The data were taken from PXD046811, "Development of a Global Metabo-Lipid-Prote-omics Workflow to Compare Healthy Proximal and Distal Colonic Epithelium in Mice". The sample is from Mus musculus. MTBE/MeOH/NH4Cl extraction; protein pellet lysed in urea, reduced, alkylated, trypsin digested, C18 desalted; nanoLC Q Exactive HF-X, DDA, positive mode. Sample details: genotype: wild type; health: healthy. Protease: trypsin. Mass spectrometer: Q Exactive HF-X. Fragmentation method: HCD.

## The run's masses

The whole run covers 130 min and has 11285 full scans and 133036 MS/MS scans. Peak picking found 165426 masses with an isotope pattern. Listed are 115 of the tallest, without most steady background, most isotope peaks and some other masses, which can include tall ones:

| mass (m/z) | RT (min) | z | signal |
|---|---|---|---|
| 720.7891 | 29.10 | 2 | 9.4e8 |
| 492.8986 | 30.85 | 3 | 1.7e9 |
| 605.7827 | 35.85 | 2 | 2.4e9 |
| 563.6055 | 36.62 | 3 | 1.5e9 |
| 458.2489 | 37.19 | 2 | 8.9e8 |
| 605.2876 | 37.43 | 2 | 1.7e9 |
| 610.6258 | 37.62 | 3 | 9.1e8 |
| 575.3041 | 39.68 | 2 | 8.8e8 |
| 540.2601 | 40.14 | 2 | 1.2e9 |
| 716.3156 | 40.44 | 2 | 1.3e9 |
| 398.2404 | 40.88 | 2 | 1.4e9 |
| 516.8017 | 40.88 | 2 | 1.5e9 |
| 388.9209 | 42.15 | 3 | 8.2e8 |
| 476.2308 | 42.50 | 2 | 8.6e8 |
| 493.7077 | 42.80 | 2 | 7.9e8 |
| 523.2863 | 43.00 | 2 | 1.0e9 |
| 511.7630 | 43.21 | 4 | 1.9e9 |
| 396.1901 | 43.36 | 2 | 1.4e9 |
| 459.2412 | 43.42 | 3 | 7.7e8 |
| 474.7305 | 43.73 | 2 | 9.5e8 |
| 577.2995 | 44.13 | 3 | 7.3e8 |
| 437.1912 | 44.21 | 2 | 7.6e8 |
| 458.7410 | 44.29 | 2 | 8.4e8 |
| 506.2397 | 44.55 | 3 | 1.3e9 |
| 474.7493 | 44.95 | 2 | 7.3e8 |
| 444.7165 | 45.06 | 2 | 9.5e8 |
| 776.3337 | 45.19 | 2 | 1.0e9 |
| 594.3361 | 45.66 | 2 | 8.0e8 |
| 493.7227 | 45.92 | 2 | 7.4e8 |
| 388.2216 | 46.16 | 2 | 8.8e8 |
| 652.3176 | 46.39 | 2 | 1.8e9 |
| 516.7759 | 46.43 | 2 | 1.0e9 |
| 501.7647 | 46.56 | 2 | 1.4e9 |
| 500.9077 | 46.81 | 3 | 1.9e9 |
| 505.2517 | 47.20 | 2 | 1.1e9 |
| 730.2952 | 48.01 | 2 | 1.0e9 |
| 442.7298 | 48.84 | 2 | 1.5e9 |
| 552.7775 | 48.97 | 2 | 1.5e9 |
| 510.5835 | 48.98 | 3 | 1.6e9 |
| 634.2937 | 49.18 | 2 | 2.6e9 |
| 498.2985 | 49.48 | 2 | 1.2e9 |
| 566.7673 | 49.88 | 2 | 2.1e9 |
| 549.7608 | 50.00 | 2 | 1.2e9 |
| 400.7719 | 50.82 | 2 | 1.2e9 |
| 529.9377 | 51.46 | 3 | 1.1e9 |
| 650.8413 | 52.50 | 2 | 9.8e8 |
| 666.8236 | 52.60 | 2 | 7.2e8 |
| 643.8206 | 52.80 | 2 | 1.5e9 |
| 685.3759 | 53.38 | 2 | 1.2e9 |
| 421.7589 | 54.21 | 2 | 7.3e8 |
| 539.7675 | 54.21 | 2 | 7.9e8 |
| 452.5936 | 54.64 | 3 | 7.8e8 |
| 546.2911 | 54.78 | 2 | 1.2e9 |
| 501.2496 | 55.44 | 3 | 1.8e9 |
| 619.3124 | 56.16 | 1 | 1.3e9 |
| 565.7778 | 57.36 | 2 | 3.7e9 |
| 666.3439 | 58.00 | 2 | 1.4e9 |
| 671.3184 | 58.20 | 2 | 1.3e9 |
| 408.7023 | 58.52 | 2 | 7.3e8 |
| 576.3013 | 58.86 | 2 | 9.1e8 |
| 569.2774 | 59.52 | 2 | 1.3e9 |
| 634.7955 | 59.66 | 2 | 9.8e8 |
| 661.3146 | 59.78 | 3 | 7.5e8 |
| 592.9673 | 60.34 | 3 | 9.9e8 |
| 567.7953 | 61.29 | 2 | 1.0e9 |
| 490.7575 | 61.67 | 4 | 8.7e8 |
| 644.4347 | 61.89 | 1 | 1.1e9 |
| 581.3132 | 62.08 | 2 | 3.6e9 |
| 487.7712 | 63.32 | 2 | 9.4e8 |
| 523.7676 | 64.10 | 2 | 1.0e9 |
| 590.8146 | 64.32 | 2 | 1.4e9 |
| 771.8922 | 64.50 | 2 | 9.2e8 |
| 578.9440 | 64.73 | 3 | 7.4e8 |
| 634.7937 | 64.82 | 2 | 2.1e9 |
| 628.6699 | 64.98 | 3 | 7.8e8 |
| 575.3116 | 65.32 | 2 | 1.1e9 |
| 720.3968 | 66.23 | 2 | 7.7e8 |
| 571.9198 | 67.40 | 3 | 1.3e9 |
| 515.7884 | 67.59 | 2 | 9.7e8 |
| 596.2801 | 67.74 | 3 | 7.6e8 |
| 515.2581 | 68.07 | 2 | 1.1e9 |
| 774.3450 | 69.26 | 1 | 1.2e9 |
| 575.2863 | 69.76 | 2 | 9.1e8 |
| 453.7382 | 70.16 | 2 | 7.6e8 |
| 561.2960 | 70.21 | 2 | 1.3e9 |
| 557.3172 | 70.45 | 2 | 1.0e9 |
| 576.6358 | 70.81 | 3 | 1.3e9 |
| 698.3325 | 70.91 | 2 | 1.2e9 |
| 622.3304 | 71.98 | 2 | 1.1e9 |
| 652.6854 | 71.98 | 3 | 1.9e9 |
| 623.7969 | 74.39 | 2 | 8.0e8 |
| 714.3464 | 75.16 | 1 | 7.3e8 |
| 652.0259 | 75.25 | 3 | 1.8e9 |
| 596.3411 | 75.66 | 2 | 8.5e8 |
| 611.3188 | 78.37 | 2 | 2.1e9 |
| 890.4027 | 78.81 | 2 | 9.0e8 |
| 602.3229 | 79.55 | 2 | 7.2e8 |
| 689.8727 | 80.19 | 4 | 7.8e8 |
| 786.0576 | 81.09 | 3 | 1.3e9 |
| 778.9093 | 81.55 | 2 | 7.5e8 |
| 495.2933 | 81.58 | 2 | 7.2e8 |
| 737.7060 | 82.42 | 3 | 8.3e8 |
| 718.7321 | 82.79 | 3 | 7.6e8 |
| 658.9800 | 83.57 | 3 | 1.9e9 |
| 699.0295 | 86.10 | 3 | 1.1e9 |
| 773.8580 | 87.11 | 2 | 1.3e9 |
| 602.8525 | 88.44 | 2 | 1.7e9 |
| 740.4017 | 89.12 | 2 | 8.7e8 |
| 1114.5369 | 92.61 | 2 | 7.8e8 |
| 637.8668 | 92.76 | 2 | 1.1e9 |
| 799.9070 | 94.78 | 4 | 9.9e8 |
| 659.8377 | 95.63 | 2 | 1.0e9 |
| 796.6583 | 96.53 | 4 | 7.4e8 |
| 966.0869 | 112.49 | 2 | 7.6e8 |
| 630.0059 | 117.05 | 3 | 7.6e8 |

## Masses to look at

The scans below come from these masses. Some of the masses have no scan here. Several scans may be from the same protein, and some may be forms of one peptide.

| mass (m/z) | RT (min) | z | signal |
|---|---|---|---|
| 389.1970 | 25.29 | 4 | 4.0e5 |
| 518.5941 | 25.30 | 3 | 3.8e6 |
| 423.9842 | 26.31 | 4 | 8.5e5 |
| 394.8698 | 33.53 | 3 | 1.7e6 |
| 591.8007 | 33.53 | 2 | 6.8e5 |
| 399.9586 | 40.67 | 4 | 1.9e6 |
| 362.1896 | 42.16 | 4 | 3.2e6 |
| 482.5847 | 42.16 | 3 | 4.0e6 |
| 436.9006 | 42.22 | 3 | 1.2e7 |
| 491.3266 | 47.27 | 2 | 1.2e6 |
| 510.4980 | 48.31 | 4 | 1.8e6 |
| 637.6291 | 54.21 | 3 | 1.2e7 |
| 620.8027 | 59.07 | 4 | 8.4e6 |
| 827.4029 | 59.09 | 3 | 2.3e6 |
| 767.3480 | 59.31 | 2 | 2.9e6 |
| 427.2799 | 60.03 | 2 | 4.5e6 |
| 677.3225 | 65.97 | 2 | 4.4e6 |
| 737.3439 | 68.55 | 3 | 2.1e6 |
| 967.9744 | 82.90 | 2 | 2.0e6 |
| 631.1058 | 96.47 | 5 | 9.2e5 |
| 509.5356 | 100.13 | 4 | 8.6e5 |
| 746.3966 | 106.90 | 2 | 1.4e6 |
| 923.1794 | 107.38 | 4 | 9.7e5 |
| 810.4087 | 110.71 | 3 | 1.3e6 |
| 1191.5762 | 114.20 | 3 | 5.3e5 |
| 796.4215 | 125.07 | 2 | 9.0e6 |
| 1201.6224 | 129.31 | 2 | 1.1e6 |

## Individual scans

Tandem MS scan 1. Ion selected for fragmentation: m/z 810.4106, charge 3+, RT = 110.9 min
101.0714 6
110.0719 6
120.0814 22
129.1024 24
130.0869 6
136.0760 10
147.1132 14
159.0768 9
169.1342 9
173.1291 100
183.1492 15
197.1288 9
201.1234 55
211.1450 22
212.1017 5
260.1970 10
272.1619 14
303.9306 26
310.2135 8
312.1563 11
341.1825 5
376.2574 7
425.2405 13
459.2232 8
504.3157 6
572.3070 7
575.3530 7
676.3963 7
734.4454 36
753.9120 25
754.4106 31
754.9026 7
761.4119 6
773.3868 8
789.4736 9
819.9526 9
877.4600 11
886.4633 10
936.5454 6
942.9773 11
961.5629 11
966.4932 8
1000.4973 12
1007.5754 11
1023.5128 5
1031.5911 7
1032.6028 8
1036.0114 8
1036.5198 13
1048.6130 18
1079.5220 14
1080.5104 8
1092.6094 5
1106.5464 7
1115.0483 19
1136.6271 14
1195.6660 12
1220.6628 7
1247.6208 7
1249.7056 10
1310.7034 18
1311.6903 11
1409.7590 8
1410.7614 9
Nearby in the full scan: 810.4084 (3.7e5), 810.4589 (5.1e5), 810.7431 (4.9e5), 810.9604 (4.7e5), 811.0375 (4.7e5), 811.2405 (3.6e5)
Best hit: SIASADMDFNQLEAFLTAQTKK
Confidence: very high, 99%
Peaks accounted for:
147.1132: y1
376.2574: y3
504.3157: y4
575.3530: y5
676.3963: y6
789.4736: y7
936.5454: y8
1007.5754: y9
1136.6271: y10
1249.7056: y11
819.9526: y14++
877.4600: y15++
942.9773: y16++
1000.4973: y17++
1036.0114: y18++
1079.5220: y19++
1115.0483: y20++
201.1234: b2
272.1619: b3
129.1024: y1-H2O
130.0869: y1-NH3
1106.5464: y20-NH3++
341.1825: b4-H2O
173.1291: a2
159.0768: internal AS
101.0714: immonium Q
120.0814: immonium F
1036.5198: y18++ M+1

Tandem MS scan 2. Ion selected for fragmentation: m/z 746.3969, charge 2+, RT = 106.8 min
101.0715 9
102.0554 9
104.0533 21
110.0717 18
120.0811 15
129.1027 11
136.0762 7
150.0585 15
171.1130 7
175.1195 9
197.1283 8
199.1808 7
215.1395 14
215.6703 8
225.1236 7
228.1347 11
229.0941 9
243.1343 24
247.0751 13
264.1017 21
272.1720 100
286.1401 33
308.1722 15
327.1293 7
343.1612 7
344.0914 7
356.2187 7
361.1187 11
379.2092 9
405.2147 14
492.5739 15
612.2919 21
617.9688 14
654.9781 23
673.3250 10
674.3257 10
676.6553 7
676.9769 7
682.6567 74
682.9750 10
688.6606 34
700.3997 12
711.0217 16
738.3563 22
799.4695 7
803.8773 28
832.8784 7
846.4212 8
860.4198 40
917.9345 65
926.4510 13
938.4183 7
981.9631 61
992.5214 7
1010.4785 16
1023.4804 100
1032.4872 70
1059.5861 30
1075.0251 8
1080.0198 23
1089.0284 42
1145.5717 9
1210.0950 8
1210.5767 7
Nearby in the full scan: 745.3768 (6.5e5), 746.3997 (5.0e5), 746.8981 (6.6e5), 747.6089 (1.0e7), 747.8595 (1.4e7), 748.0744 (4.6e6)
Best hit: LGDFPYVSILDPR
Confidence: very high, 99%
Peaks accounted for:
175.1195: y1
272.1720: y2
700.3997: y6
799.4695: y7
1059.5861: y9
171.1130: b2
286.1401: b3
120.0811: immonium F
136.0762: immonium Y

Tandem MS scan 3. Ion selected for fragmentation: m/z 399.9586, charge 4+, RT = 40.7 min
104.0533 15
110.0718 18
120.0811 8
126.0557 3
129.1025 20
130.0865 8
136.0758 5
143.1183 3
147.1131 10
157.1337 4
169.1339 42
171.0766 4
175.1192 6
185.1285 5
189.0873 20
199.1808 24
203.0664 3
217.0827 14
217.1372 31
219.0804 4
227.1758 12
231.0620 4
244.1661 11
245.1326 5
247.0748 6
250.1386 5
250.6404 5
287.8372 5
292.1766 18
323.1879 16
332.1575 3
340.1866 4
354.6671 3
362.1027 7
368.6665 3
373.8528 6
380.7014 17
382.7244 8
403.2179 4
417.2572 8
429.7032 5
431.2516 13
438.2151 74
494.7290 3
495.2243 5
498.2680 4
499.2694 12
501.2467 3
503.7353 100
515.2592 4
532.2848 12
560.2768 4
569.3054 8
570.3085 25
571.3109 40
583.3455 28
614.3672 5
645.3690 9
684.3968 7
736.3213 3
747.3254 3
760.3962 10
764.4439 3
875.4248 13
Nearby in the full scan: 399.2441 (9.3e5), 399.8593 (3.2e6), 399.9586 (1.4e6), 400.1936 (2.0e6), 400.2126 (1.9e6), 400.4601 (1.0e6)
Best hit: C(cam)KYFHPPAHLQAK
Confidence: high, 90%
Peaks accounted for:
147.1131: y1
764.4439: y7
382.7244: y7++
431.2516: y8++
287.8372: y8+++
736.3213: b5
368.6665: b5++
129.1025: y1-H2O
130.0865: y1-NH3
110.0718: immonium H
120.0811: immonium F
136.0758: immonium Y

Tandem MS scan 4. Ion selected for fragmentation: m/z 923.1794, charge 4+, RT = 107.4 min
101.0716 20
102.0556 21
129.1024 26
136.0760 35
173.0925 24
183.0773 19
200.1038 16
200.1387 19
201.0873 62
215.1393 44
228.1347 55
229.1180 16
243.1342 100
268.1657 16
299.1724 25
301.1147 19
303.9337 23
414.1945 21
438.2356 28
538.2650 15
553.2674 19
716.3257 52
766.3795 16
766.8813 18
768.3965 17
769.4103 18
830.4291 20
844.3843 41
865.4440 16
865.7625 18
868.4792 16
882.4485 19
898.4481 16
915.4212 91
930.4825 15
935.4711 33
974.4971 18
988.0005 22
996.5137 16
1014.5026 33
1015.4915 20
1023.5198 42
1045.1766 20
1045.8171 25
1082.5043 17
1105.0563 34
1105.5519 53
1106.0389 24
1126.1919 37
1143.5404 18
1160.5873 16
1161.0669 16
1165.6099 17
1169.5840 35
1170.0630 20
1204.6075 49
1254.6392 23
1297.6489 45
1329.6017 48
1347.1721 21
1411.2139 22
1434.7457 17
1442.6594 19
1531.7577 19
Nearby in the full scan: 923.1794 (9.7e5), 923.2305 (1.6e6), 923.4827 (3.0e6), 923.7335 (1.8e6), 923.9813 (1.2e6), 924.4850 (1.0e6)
Best hit: EAIN(deam)QGMDEELERDEKVFLLGEEVAQYDGAYK
Confidence: very low, 30%
Runners-up: EAINQGMDEELERDEKVFLLGEEVAQYDGAYK via the M+1 peak - very low, 30%; EAINQGMDEELER(cit)DEKVFLLGEEVAQYDGAYK - very low, 25%; other - very low, 15%
Peaks accounted for (top candidate):
438.2356: y4
553.2674: y5
716.3257: y6
844.3843: y7
915.4212: y8
1014.5026: y9
1143.5404: y10
1329.6017: y12
1045.1766: y27+++
1126.1919: y29+++
201.0873: b2
129.1024: y1-H2O
183.0773: b2-H2O
102.0556: a1
173.0925: a2
299.1724: internal VAQ
301.1147: internal N(deam)QG
101.0716: immonium Q
136.0760: immonium Y

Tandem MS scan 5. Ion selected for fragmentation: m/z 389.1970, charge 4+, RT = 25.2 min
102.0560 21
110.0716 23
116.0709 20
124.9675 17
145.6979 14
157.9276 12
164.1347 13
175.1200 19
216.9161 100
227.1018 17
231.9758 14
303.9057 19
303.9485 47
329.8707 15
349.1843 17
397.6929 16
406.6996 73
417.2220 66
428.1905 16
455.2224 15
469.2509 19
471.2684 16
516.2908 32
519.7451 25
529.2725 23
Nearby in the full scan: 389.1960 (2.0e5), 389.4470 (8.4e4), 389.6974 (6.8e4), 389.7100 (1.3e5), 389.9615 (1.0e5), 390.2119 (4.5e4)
Best hit: RKEDPADPEVNQR
Confidence: very high, 99%
Peaks accounted for:
175.1200: y1
417.2220: y3
516.2908: y4
529.2725: b4
349.1843: b6++
406.6996: b7++
455.2224: b8++
519.7451: b9++
397.6929: b7-H2O++
227.1018: internal PE
102.0560: immonium E

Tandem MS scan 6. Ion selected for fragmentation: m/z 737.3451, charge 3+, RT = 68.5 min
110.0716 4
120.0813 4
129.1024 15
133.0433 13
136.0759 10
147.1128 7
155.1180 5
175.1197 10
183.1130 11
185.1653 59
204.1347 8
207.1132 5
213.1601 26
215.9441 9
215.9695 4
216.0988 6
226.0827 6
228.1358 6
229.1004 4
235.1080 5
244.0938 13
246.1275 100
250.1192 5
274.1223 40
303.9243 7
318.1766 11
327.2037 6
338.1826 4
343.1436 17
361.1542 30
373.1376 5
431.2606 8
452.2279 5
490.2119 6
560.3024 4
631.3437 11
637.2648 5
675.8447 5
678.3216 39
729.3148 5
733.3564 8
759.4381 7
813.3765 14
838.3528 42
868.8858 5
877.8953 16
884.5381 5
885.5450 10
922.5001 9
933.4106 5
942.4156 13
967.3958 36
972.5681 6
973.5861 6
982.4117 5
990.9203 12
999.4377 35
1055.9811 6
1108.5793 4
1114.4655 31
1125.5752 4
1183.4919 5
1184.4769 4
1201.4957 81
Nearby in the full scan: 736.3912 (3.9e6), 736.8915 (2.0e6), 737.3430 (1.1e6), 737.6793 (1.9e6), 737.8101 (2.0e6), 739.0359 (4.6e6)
Best hit: VLNEEC(cam)DQNWYKAELNGK
Confidence: very high, 99%
Peaks accounted for:
147.1128: y1
204.1347: y2
318.1766: y3
431.2606: y4
560.3024: y5
631.3437: y6
759.4381: y7
922.5001: y8
1108.5793: y9
675.8447: y11++
733.3564: y12++
813.3765: y13++
877.8953: y14++
942.4156: y15++
999.4377: y16++
1055.9811: y17++
213.1601: b2
327.2037: b3
129.1024: y1-H2O
868.8858: y14-H2O++
933.4106: y15-H2O++
990.9203: y16-NH3++
185.1653: a2
373.1376: internal NEE
133.0433: immonium C(cam)
136.0759: immonium Y

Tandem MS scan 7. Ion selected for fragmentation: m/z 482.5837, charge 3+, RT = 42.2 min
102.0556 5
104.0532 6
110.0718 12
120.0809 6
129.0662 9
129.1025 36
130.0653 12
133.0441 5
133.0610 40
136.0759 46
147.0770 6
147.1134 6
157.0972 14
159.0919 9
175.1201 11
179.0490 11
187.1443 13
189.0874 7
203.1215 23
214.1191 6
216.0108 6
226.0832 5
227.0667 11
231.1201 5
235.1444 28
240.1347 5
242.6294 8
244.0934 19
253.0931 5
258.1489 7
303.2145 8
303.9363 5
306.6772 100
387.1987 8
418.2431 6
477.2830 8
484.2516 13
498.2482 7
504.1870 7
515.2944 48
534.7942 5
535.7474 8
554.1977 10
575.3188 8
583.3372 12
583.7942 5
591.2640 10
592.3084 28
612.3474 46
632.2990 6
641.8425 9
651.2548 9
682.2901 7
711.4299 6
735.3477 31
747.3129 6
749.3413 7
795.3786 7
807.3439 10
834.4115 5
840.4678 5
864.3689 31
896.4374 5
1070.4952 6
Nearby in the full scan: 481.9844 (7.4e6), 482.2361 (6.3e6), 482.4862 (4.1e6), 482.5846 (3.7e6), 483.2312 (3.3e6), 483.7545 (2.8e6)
Best hit: YVDDIEKGHTLR
Confidence: very high, 99%
Peaks accounted for:
175.1201: y1
583.3372: y5
711.4299: y6
840.4678: y7
477.2830: y8++
534.7942: y9++
592.3084: y10++
641.8425: y11++
583.7942: y10-NH3++
235.1444: a2
102.0556: immonium E
110.0718: immonium H
136.0759: immonium Y
Probably co-isolated: VGGVFHSTC(cam) (2+, m/z 482.22): b2 157.0972, y1 179.0490, b3 214.1191, y4 504.1870, y5 651.2548, y7 807.3439, y8 864.3689

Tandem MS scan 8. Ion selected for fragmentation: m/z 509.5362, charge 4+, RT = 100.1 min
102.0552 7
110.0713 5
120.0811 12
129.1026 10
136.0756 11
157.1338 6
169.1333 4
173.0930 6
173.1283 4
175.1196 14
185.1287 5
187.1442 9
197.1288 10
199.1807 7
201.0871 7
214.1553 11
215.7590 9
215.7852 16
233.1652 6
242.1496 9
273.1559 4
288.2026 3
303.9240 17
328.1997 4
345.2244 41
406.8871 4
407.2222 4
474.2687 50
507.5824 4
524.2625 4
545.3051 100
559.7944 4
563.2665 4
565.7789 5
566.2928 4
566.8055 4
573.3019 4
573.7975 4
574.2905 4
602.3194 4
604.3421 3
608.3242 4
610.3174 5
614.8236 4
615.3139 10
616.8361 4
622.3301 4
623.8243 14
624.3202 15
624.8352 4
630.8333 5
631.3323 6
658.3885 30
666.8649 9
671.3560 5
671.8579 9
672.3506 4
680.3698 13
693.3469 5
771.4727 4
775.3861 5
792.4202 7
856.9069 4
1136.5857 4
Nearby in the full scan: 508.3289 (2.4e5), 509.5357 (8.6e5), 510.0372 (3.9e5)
Best hit: QLLDDHKDVVTLLAEGLR
Confidence: high, 90%
Peaks accounted for:
175.1196: y1
288.2026: y2
345.2244: y3
474.2687: y4
545.3051: y5
273.1559: y5++
658.3885: y6
771.4727: y7
242.1496: b2
328.1997: y3-NH3
524.2625: b9-NH3++
573.3019: b10-H2O++
573.7975: b10-NH3++
623.8243: b11-H2O++
624.3202: b11-NH3++
680.3698: b12-H2O++
214.1553: a2
157.1338: internal LA-CO
173.0930: internal AE-CO
185.1287: internal LA
201.0871: internal AE
102.0552: immonium E
110.0713: immonium H

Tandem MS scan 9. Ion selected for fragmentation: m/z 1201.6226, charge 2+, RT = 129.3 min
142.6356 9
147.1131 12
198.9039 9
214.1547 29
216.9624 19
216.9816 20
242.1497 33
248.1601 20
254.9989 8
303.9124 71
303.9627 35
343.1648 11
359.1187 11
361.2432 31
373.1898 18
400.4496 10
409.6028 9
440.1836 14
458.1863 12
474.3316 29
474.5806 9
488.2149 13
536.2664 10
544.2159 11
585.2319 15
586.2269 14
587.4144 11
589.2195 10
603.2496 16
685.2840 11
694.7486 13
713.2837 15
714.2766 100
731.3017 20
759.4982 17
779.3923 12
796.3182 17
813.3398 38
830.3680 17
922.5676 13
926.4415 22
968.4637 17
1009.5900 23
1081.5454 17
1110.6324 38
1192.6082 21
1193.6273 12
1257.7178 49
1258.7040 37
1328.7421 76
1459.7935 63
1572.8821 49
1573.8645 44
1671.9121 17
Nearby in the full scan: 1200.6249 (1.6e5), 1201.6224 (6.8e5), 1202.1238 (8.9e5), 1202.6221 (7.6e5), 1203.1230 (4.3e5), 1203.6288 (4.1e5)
Best hit: QLMDNEVLMAFTSYATIILTK
Confidence: very high, 99%
Peaks accounted for:
147.1131: y1
248.1601: y2
361.2432: y3
474.3316: y4
587.4144: y5
759.4982: y7
922.5676: y8
1009.5900: y9
1110.6324: y10
1257.7178: y11
1328.7421: y12
1459.7935: y13
1572.8821: y14
1671.9121: y15
242.1497: b2
373.1898: b3
488.2149: b4
731.3017: b6
830.3680: b7
585.2319: b5-NH3
713.2837: b6-H2O
714.2766: b6-NH3
813.3398: b7-NH3
926.4415: b8-NH3
214.1547: a2
1192.6082: p-H2O++
359.1187: internal DNE
458.1863: internal DNEV

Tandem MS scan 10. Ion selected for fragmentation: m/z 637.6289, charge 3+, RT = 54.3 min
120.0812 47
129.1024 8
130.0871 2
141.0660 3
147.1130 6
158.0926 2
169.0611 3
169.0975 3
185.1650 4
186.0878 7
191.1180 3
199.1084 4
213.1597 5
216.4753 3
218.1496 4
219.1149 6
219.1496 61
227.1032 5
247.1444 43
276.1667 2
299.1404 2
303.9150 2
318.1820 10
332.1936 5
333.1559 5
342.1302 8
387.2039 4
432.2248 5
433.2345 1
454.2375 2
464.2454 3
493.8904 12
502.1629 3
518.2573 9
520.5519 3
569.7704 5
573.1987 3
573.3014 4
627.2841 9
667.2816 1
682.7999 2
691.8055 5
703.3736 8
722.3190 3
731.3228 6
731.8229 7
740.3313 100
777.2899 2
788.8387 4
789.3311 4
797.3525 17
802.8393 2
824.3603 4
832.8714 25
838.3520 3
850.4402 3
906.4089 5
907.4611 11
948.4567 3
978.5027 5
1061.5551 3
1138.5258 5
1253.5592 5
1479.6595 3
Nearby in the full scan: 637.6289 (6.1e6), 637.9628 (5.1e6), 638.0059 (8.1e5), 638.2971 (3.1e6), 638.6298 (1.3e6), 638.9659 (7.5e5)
Best hit: VFANPEDC(cam)AGFGKGENAK
Confidence: very high, 99%
Peaks accounted for:
147.1130: y1
218.1496: y2
332.1936: y3
518.2573: y5
703.3736: y7
850.4402: y8
907.4611: y9
454.2375: y9++
978.5027: y10
1138.5258: y11
569.7704: y11++
1253.5592: y12
627.2841: y12++
691.8055: y13++
1479.6595: y14
740.3313: y14++
797.3525: y15++
832.8714: y16++
906.4089: y17++
247.1444: b2
318.1820: b3
432.2248: b4
129.1024: y1-H2O
130.0871: y1-NH3
682.7999: y13-H2O++
731.3228: y14-H2O++
731.8229: y14-NH3++
788.8387: y15-NH3++
824.3603: y16-NH3++
219.1496: a2
158.0926: internal AN-CO
186.0878: internal AN
191.1180: internal FA-CO
199.1084: internal PE-CO
219.1149: internal FA
227.1032: internal PE
333.1559: internal FAN
342.1302: internal PED
502.1629: internal PEDC(cam)
573.1987: internal PEDC(cam)A
120.0812: immonium F

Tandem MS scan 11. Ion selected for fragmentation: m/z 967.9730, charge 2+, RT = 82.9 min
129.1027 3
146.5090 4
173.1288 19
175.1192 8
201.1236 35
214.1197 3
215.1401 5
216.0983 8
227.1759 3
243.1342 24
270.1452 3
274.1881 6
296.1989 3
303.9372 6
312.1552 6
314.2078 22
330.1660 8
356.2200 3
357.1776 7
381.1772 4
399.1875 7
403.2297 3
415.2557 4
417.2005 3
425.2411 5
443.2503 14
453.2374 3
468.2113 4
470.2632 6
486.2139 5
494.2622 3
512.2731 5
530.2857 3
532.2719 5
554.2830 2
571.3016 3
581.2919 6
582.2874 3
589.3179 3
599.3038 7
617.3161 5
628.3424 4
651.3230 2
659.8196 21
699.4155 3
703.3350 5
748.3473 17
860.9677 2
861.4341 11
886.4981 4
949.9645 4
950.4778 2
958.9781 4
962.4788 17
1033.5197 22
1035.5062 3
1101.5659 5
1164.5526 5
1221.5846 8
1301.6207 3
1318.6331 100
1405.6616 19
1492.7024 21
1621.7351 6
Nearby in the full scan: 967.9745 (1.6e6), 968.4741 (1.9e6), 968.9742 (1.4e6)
Best hit: SILESSPGMATLSEEEVR
Confidence: very high, 99%
Peaks accounted for:
175.1192: y1
274.1881: y2
403.2297: y3
532.2719: y4
748.3473: y6
861.4341: y7
962.4788: y8
1033.5197: y9
1164.5526: y10
1221.5846: y11
1318.6331: y12
659.8196: y12++
1405.6616: y13
703.3350: y13++
1492.7024: y14
1621.7351: y15
201.1236: b2
314.2078: b3
443.2503: b4
530.2857: b5
617.3161: b6
296.1989: b3-H2O
425.2411: b4-H2O
512.2731: b5-H2O
599.3038: b6-H2O
173.1288: a2
415.2557: a4
589.3179: a6
958.9781: p-H2O++
215.1401: internal TL
227.1759: internal IL
243.1342: internal LE
312.1552: internal LES-H2O
330.1660: internal LES
356.2200: internal ILE
417.2005: internal LESS

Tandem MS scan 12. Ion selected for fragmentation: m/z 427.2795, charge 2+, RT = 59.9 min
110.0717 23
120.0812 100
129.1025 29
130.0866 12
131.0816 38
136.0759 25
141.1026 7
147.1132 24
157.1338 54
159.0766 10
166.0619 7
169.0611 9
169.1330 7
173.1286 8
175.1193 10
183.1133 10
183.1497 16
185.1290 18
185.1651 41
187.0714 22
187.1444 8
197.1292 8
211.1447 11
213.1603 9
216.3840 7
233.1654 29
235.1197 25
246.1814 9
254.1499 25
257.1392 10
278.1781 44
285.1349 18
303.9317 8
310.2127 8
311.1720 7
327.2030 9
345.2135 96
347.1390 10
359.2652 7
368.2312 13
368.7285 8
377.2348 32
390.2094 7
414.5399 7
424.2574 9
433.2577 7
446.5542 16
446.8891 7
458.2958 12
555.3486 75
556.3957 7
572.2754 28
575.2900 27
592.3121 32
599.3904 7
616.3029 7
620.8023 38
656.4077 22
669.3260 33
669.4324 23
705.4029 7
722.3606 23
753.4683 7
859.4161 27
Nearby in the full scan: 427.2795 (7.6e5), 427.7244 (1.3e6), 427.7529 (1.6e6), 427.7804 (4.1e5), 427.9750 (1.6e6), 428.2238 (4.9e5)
Best hit: ALNPVLVK
Confidence: high, 90%
Peaks accounted for:
147.1132: y1
246.1814: y2
359.2652: y3
669.4324: y6
185.1290: b2
129.1025: y1-H2O
130.0866: y1-NH3
157.1338: a2
Probably co-isolated: VLSAPPHFHFGQTNR (4+, m/z 427.72): y1 175.1193, b2 213.1603, y3 390.2094, y5 575.2900, y6 722.3606, y7 859.4161

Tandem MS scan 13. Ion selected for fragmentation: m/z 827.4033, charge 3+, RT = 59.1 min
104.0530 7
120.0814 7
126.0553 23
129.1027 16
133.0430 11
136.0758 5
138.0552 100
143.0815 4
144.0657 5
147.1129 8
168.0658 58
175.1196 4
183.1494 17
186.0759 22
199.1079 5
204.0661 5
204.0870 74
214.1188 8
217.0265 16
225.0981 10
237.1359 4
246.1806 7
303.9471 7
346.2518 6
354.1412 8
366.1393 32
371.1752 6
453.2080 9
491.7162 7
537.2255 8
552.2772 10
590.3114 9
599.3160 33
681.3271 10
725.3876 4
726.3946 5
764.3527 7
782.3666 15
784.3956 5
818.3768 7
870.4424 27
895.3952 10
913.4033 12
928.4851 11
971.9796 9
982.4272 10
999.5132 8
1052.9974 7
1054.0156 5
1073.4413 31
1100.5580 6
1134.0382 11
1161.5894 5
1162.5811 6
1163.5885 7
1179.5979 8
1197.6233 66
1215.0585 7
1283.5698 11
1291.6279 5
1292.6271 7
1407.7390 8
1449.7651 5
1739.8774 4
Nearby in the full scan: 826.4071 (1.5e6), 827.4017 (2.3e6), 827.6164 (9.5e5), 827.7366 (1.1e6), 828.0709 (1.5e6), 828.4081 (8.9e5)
Best hit: SHEVVETMC(cam)PLPTATTGNVHTAK
Confidence: very high, 99%
Peaks accounted for:
147.1129: y1
726.3946: y7
928.4851: y9
999.5132: y10
1100.5580: y11
1197.6233: y12
599.3160: y12++
1407.7390: y14
784.3956: y15++
225.0981: b2
354.1412: b3
453.2080: b4
552.2772: b5
681.3271: b6
782.3666: b7
913.4033: b8
1073.4413: b9
537.2255: b9++
1283.5698: b11
129.1027: y1-H2O
1179.5979: y12-H2O
590.3114: y12-H2O++
764.3527: b7-H2O
895.3952: b8-H2O
818.3768: b15-H2O++
371.1752: internal C(cam)PL
104.0530: immonium M
133.0430: immonium C(cam)

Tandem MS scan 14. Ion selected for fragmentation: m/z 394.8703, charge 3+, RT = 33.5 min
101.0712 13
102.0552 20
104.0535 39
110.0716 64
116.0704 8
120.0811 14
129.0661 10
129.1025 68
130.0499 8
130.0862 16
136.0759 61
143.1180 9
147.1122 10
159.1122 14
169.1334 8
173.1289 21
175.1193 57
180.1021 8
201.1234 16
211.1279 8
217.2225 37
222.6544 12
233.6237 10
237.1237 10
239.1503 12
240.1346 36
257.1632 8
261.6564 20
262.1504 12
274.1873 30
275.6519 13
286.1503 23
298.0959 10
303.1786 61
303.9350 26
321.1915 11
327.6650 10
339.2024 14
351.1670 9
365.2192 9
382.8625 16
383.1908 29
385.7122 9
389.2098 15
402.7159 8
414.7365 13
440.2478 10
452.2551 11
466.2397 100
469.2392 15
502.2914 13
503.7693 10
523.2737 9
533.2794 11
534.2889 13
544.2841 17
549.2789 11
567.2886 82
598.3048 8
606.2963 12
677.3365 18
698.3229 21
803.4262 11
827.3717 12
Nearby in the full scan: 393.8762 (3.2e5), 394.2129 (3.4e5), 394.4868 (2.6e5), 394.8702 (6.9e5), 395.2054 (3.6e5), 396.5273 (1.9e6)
Best hit: QKVEMTYQR
Confidence: very high, 99%
Peaks accounted for:
175.1193: y1
303.1786: y2
466.2397: y3
233.6237: y3++
567.2886: y4
698.3229: y5
827.3717: y6
257.1632: b2
286.1503: y2-NH3
549.2789: y4-H2O
239.1503: b2-H2O
240.1346: b2-NH3
120.0811: b2-H2O++
339.2024: b3-NH3
598.3048: b5-H2O
101.0712: a1
102.0552: immonium E
104.0535: immonium M
136.0759: immonium Y

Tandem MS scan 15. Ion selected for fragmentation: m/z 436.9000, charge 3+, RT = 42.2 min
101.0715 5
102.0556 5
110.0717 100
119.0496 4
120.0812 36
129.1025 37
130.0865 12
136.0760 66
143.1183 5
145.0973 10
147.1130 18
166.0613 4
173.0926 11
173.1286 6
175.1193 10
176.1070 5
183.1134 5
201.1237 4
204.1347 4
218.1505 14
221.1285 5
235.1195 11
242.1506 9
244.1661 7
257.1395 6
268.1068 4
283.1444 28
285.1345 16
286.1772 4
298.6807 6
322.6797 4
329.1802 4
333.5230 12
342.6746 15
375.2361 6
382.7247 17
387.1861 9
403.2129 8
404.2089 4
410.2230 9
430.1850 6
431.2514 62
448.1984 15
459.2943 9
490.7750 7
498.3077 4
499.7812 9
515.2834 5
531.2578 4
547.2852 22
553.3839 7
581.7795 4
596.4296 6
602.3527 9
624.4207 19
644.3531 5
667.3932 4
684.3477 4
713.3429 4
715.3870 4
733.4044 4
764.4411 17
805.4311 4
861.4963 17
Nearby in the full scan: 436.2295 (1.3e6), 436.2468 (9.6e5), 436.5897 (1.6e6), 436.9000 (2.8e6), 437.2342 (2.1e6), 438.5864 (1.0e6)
Against scan 3, this peptide measures about 288.13 Da lighter. The peaks in common include that scan's y1, y7, y7++ and y8++. Moved by the same mass: that scan's b5 to 448.1984 (b3 here).
Best hit: YFHPPAHLQAK
Confidence: very high, 99%
Peaks accounted for:
147.1130: y1
218.1505: y2
459.2943: y4
298.6807: y5++
667.3932: y6
764.4411: y7
382.7247: y7++
861.4963: y8
431.2514: y8++
499.7812: y9++
333.5230: y9+++
448.1984: b3
713.3429: b6
129.1025: y1-H2O
130.0865: y1-NH3
201.1237: y2-NH3
329.1802: y3-NH3
430.1850: b3-H2O
283.1444: a2
235.1195: internal HP
242.1506: internal LQ
257.1395: internal FH-CO
285.1345: internal FH
403.2129: internal HPPA
644.3531: internal PPAHLQ
101.0715: immonium Q
110.0717: immonium H
120.0812: immonium F
136.0760: immonium Y

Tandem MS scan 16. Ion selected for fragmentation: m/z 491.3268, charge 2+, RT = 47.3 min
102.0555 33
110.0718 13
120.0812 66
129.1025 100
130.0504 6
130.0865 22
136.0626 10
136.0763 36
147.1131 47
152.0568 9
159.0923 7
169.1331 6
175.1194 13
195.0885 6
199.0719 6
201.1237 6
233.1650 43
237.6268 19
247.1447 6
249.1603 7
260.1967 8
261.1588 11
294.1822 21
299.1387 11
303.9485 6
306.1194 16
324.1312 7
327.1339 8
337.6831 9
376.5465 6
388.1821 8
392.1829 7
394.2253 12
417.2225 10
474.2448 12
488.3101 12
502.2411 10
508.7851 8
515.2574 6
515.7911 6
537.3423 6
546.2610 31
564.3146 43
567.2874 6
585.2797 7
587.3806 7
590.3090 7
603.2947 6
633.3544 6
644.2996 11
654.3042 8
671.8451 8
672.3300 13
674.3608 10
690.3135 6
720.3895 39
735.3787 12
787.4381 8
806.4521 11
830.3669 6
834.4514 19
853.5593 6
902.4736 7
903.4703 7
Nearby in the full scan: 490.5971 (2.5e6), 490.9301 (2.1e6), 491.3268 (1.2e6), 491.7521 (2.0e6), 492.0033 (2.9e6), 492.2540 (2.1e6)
Best hit: KALNPVLVK
Confidence: high, 90%
Peaks accounted for:
147.1131: y1
853.5593: y8
129.1025: y1-H2O
130.0865: y1-NH3
Probably co-isolated: KYYLDLKENQR (3+, m/z 490.60): y1 175.1194, y3 417.2225, y4 546.2610, y5 674.3608, y6 787.4381, y7 902.4736

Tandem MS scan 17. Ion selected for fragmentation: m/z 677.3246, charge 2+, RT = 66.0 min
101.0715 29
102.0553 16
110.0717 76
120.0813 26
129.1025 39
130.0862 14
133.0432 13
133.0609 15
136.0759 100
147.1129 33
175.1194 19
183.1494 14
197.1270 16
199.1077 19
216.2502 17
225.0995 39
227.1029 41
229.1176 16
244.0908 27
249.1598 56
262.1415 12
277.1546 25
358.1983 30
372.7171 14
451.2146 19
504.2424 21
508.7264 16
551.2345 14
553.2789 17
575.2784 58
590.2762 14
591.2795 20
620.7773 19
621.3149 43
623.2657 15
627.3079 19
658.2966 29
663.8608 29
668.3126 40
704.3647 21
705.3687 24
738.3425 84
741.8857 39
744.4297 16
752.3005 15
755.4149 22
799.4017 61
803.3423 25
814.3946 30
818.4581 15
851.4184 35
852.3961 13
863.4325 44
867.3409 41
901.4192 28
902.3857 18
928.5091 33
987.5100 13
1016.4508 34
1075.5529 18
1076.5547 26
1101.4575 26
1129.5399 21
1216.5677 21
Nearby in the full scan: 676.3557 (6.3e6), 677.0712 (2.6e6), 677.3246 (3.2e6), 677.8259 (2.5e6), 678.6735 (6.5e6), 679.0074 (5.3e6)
Best hit: Q(-nh3)LLDSGVC(cam)HVDK
Confidence: moderate, 75%
Runners-up: other - very low, 25%
Peaks accounted for:
147.1129: y1
262.1415: y2
658.2966: y5
814.3946: y7
901.4192: y8
451.2146: y8++
1016.4508: y9
508.7264: y9++
1129.5399: y10
129.1025: y1-H2O
130.0862: y1-NH3
197.1270: a2
668.3126: p-H2O++
110.0717: immonium H
133.0432: immonium C(cam)

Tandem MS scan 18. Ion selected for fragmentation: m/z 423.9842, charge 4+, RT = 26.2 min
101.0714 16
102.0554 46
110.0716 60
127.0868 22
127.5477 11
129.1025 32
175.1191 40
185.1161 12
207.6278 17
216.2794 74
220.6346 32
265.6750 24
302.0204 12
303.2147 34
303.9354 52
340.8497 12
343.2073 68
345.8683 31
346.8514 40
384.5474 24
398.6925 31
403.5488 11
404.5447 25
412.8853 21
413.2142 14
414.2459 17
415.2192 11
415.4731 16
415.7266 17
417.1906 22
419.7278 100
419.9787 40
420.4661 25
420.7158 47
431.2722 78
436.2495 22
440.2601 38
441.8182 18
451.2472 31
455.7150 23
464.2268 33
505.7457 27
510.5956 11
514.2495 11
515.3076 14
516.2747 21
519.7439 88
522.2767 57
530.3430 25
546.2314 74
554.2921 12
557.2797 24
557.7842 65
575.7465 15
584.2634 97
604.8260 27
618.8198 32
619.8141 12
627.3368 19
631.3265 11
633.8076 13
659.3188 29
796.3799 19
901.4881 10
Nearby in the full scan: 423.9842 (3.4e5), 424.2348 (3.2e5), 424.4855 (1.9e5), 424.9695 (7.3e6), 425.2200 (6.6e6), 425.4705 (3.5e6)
Best hit: KEENRRPLTEPPAR
Confidence: high, 90%
Peaks accounted for:
175.1191: y1
343.2073: y3
440.2601: y4
220.6346: y4++
436.2495: y11+++
522.2767: y13+++
627.3368: b10++
554.2921: b9-NH3++
618.8198: b10-NH3++
419.7278: p-NH3++++
102.0554: immonium E
419.9787: p-NH3++++ M+1
Probably co-isolated: RMEELHNQEVQKR (4+, m/z 424.97): y2 303.2147, b3 417.1906, y3 431.2722, y4 530.3430, b4 546.2314, b5 659.3188, b6 796.3799, y7 901.4881

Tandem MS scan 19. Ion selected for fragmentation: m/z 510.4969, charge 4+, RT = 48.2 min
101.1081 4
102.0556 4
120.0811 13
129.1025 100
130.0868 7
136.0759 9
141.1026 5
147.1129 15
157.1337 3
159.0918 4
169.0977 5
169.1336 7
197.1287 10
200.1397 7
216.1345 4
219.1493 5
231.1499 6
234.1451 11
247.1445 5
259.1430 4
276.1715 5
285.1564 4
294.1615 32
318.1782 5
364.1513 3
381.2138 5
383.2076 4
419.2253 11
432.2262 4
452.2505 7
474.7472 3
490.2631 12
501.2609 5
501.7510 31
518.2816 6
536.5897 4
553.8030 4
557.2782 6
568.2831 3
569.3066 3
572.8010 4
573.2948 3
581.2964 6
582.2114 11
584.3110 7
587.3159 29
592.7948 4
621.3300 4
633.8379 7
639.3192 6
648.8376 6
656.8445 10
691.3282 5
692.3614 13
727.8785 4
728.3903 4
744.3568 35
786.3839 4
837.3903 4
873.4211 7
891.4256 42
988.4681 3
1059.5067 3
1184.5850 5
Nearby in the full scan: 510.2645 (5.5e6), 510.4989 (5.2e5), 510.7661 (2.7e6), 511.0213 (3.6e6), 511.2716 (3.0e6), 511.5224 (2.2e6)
Compared with scan 10, the neutral mass is about 128.09 Da heavier. Recurring here: scan 10's b2, b3, b4 and y1. Moved by the same mass, divided by the ion's charge: scan 10's y9++ to 518.2816 (y10++ here), y12++ to 691.3282 (y13++ here).
Best hit: VFANPEDC(cam)AGFGKGENAKK
Confidence: high, 90%
Peaks accounted for:
147.1129: y1
518.2816: y10++
553.8030: y11++
691.3282: y13++
536.5897: y15+++
247.1445: b2
318.1782: b3
432.2262: b4
129.1025: y1-H2O
130.0868: y1-NH3
219.1493: a2
101.1081: immonium K
102.0556: immonium E
120.0811: immonium F

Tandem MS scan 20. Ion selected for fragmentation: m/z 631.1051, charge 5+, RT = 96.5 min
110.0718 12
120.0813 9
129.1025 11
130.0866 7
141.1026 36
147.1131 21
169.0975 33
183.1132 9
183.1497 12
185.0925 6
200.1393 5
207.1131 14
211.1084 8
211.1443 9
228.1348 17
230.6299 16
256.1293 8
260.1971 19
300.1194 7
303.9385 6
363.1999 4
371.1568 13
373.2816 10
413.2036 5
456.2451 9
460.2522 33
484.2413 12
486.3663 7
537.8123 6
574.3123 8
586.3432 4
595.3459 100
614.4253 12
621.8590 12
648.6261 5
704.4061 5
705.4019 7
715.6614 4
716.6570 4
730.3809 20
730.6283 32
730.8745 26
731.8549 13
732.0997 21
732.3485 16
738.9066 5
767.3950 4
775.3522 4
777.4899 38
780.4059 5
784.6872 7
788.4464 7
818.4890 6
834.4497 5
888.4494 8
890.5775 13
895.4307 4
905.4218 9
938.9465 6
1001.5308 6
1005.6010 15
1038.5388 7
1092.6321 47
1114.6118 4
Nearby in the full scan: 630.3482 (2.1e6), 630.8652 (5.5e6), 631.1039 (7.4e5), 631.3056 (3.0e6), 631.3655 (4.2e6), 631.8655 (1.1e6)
Best hit: INPLFGHLDMHSGGQSGPMHGFGFGLPTSR
Confidence: high, 90%
Peaks accounted for:
363.1999: y3
460.2522: y4
230.6299: y4++
834.4497: y8
1038.5388: y10
895.4307: y18++
938.9465: y19++
715.6614: y21+++
905.4218: y26+++
228.1348: b2
211.1084: b2-NH3
200.1393: a2
110.0718: immonium H
120.0813: immonium F
Probably co-isolated: APSDLYQIILK (2+, m/z 630.86): y1 147.1131, b2 169.0975, b3 256.1293, y2 260.1971, b4 371.1568, y3 373.2816, b5 484.2413, y4 486.3663, y5 614.4253, y6 777.4899, b8 888.4494, y7 890.5775, b9 1001.5308, y8 1005.6010, y9 1092.6321, b10 1114.6118

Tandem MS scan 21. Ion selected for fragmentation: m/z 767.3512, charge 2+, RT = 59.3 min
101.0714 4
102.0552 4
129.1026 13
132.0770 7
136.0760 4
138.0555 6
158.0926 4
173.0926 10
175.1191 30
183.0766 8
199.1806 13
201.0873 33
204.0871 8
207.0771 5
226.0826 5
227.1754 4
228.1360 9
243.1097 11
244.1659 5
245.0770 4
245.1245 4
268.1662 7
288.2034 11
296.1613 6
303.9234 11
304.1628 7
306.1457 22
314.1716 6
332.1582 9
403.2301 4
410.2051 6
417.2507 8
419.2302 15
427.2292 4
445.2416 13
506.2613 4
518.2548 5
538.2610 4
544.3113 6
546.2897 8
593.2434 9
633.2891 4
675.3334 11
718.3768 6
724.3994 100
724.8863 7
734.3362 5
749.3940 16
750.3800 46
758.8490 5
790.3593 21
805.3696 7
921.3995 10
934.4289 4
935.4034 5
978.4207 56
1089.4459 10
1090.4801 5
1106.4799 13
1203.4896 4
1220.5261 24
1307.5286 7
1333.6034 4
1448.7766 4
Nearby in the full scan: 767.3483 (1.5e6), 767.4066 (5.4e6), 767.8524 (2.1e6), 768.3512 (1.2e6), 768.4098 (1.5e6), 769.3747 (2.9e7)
Best hit: EAINQGMDEELER
Confidence: very high, 99%
Peaks accounted for:
175.1191: y1
304.1628: y2
417.2507: y3
546.2897: y4
675.3334: y5
790.3593: y6
921.3995: y7
978.4207: y8
1106.4799: y9
1220.5261: y10
1333.6034: y11
201.0873: b2
314.1716: b3
158.0926: y1-NH3
1089.4459: y9-NH3
1203.4896: y10-NH3
183.0766: b2-H2O
296.1613: b3-H2O
410.2051: b4-H2O
538.2610: b5-H2O
102.0552: a1
173.0926: a2
427.2292: internal AINQ
101.0714: immonium Q

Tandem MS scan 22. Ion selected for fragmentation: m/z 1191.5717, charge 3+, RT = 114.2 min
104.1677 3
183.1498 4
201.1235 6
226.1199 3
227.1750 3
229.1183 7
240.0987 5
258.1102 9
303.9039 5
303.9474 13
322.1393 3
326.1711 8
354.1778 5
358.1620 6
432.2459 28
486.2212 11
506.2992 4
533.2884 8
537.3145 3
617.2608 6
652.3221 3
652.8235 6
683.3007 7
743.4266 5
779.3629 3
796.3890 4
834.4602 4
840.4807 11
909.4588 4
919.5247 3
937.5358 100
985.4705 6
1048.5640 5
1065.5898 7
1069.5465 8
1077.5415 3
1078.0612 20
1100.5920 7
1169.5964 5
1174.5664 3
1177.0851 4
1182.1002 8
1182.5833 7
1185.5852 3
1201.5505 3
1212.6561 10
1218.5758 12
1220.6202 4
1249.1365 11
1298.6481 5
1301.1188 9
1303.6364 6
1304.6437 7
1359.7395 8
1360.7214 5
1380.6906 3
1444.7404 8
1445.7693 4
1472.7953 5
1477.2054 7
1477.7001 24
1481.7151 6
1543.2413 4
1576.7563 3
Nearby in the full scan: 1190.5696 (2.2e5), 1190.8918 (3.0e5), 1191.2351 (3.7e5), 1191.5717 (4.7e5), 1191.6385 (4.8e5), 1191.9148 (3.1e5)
Best hit: DIEQMPQQPTYVQ(deam)ALFDFDPQEDGELGFRR via the M+2 peak
Confidence: low, 40%
Runners-up: DIEQMPQQPTYVQALFDFDPQEDGELGFRR via the M+3 peak - very low, 10%; DIEQMPQQPTYVQALFDFDPQ(deam)EDGELGFRR via the M+2 peak - very low, 5%; other - low, 45%
Either deamidation, or the instrument picked a heavier isotope.
Peaks accounted for (top candidate):
834.4602: y7
1303.6364: y11
652.3221: y11++
1301.1188: y22++
1477.7001: y25++
1543.2413: y26++
229.1183: b2
358.1620: b3
486.2212: b4
617.2608: b5
201.1235: a2
652.8235: y11++ M+1
1304.6437: y11 M+1

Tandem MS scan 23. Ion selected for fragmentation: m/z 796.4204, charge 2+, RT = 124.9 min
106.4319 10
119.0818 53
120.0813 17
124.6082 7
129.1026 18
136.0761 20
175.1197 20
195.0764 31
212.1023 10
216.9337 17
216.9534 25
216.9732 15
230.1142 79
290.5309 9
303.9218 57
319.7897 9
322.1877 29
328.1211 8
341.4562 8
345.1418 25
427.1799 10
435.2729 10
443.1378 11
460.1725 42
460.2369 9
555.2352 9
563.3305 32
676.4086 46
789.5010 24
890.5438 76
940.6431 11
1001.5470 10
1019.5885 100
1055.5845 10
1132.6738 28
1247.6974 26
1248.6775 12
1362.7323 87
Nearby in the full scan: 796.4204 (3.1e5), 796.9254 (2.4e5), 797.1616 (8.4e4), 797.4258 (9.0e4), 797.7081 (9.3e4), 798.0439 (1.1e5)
Best hit: TQDDIETILQLFR
Confidence: very high, 99%
Peaks accounted for:
175.1197: y1
322.1877: y2
435.2729: y3
563.3305: y4
676.4086: y5
789.5010: y6
890.5438: y7
1019.5885: y8
1132.6738: y9
1247.6974: y10
1362.7323: y11
230.1142: b2
345.1418: b3
460.1725: b4
212.1023: b2-H2O
443.1378: b4-NH3
555.2352: b5-H2O
120.0813: immonium F

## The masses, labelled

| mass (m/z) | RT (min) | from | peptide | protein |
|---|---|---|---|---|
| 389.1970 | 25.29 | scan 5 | RKEDPADPEVNQR | Kank2 |
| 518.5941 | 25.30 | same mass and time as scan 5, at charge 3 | RKEDPADPEVNQR | Kank2 |
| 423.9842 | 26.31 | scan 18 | KEENRRPLTEPPAR | Ubxn7 |
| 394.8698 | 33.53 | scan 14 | QKVEMTYQR | Cmpk2 |
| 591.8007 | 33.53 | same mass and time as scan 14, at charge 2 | QKVEMTYQR | Cmpk2 |
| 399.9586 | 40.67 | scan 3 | C(cam)KYFHPPAHLQAK | Mbnl1 (or a close relative) |
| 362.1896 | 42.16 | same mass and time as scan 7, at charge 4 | YVDDIEKGHTLR | Kank2 |
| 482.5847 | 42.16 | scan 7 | YVDDIEKGHTLR | Kank2 |
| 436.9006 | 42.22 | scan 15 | YFHPPAHLQAK | Mbnl1 (or a close relative) |
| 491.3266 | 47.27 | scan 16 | KALNPVLVK | Slc26a2 |
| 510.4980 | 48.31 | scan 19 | VFANPEDC(cam)AGFGKGENAKK | Mgst1 |
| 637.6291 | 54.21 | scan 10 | VFANPEDC(cam)AGFGKGENAK | Mgst1 |
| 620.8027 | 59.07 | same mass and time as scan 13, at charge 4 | SHEVVETMC(cam)PLPTATTGNVHTAK | Kank2 |
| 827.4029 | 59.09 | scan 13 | SHEVVETMC(cam)PLPTATTGNVHTAK | Kank2 |
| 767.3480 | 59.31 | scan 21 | EAINQGMDEELER | Pdhb |
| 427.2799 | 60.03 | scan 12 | ALNPVLVK | Slc26a2 |
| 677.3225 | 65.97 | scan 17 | Q(-nh3)LLDSGVC(cam)HVDK (uncertain) | Kank2, if the peptide is right |
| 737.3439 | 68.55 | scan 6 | VLNEEC(cam)DQNWYKAELNGK | Grb2 |
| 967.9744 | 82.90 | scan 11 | SILESSPGMATLSEEEVR | Calca |
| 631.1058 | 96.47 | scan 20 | INPLFGHLDMHSGGQSGPMHGFGFGLPTSR | Bckdk |
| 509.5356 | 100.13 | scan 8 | QLLDDHKDVVTLLAEGLR | Bckdk |
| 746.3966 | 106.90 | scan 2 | LGDFPYVSILDPR | Ubxn7 |
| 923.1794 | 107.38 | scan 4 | EAIN(deam)QGMDEELERDEKVFLLGEEVAQYDGAYK (only a guess) | Pdhb, if the peptide is right |
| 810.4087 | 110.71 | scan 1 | SIASADMDFNQLEAFLTAQTKK | Commd1 |
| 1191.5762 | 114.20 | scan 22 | DIEQMPQQPTYVQ(deam)ALFDFDPQEDGELGFRR via the M+2 peak (only a guess) | Grb2, if the peptide is right |
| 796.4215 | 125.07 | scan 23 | TQDDIETILQLFR | Kank2 |
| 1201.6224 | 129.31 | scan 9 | QLMDNEVLMAFTSYATIILTK | Mgst1 |

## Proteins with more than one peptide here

- Scans 2 and 18: 2 peptides of UBX domain-containing protein 7 (Ubxn7, Q6P5G6). These scans cover residues 200-212 and 337-350 of its 467 residues.
- Scans 3 and 15: 2 peptides of Muscleblind-like protein 1 (Mbnl1, Q9JKP5). These scans cover residues 233-245 of its 341 residues. Each could also come from a close relative.
- Scans 5, 7, 13 and 23: 4 peptides of KN motif and ankyrin repeat domain-containing protein 2 (Kank2, Q8BX02). These scans cover residues 49-60, 383-405, 478-490 and 707-719 of its 843 residues. Scan 17 may belong here too.
- Scans 8 and 20: 2 peptides of Branched-chain alpha-ketoacid dehydrogenase kinase (Bckdk, O55028). These scans cover residues 157-174 and 345-374 of its 412 residues.
- Scans 9, 10 and 19: 3 peptides of Microsomal glutathione S-transferase 1 (Mgst1, Q91VS7). These scans cover residues 6-26 and 43-61 of its 155 residues.
- Scans 12 and 16: 2 peptides of Sulfate transporter (Slc26a2, Q62273). These scans cover residues 602-610 of its 739 residues.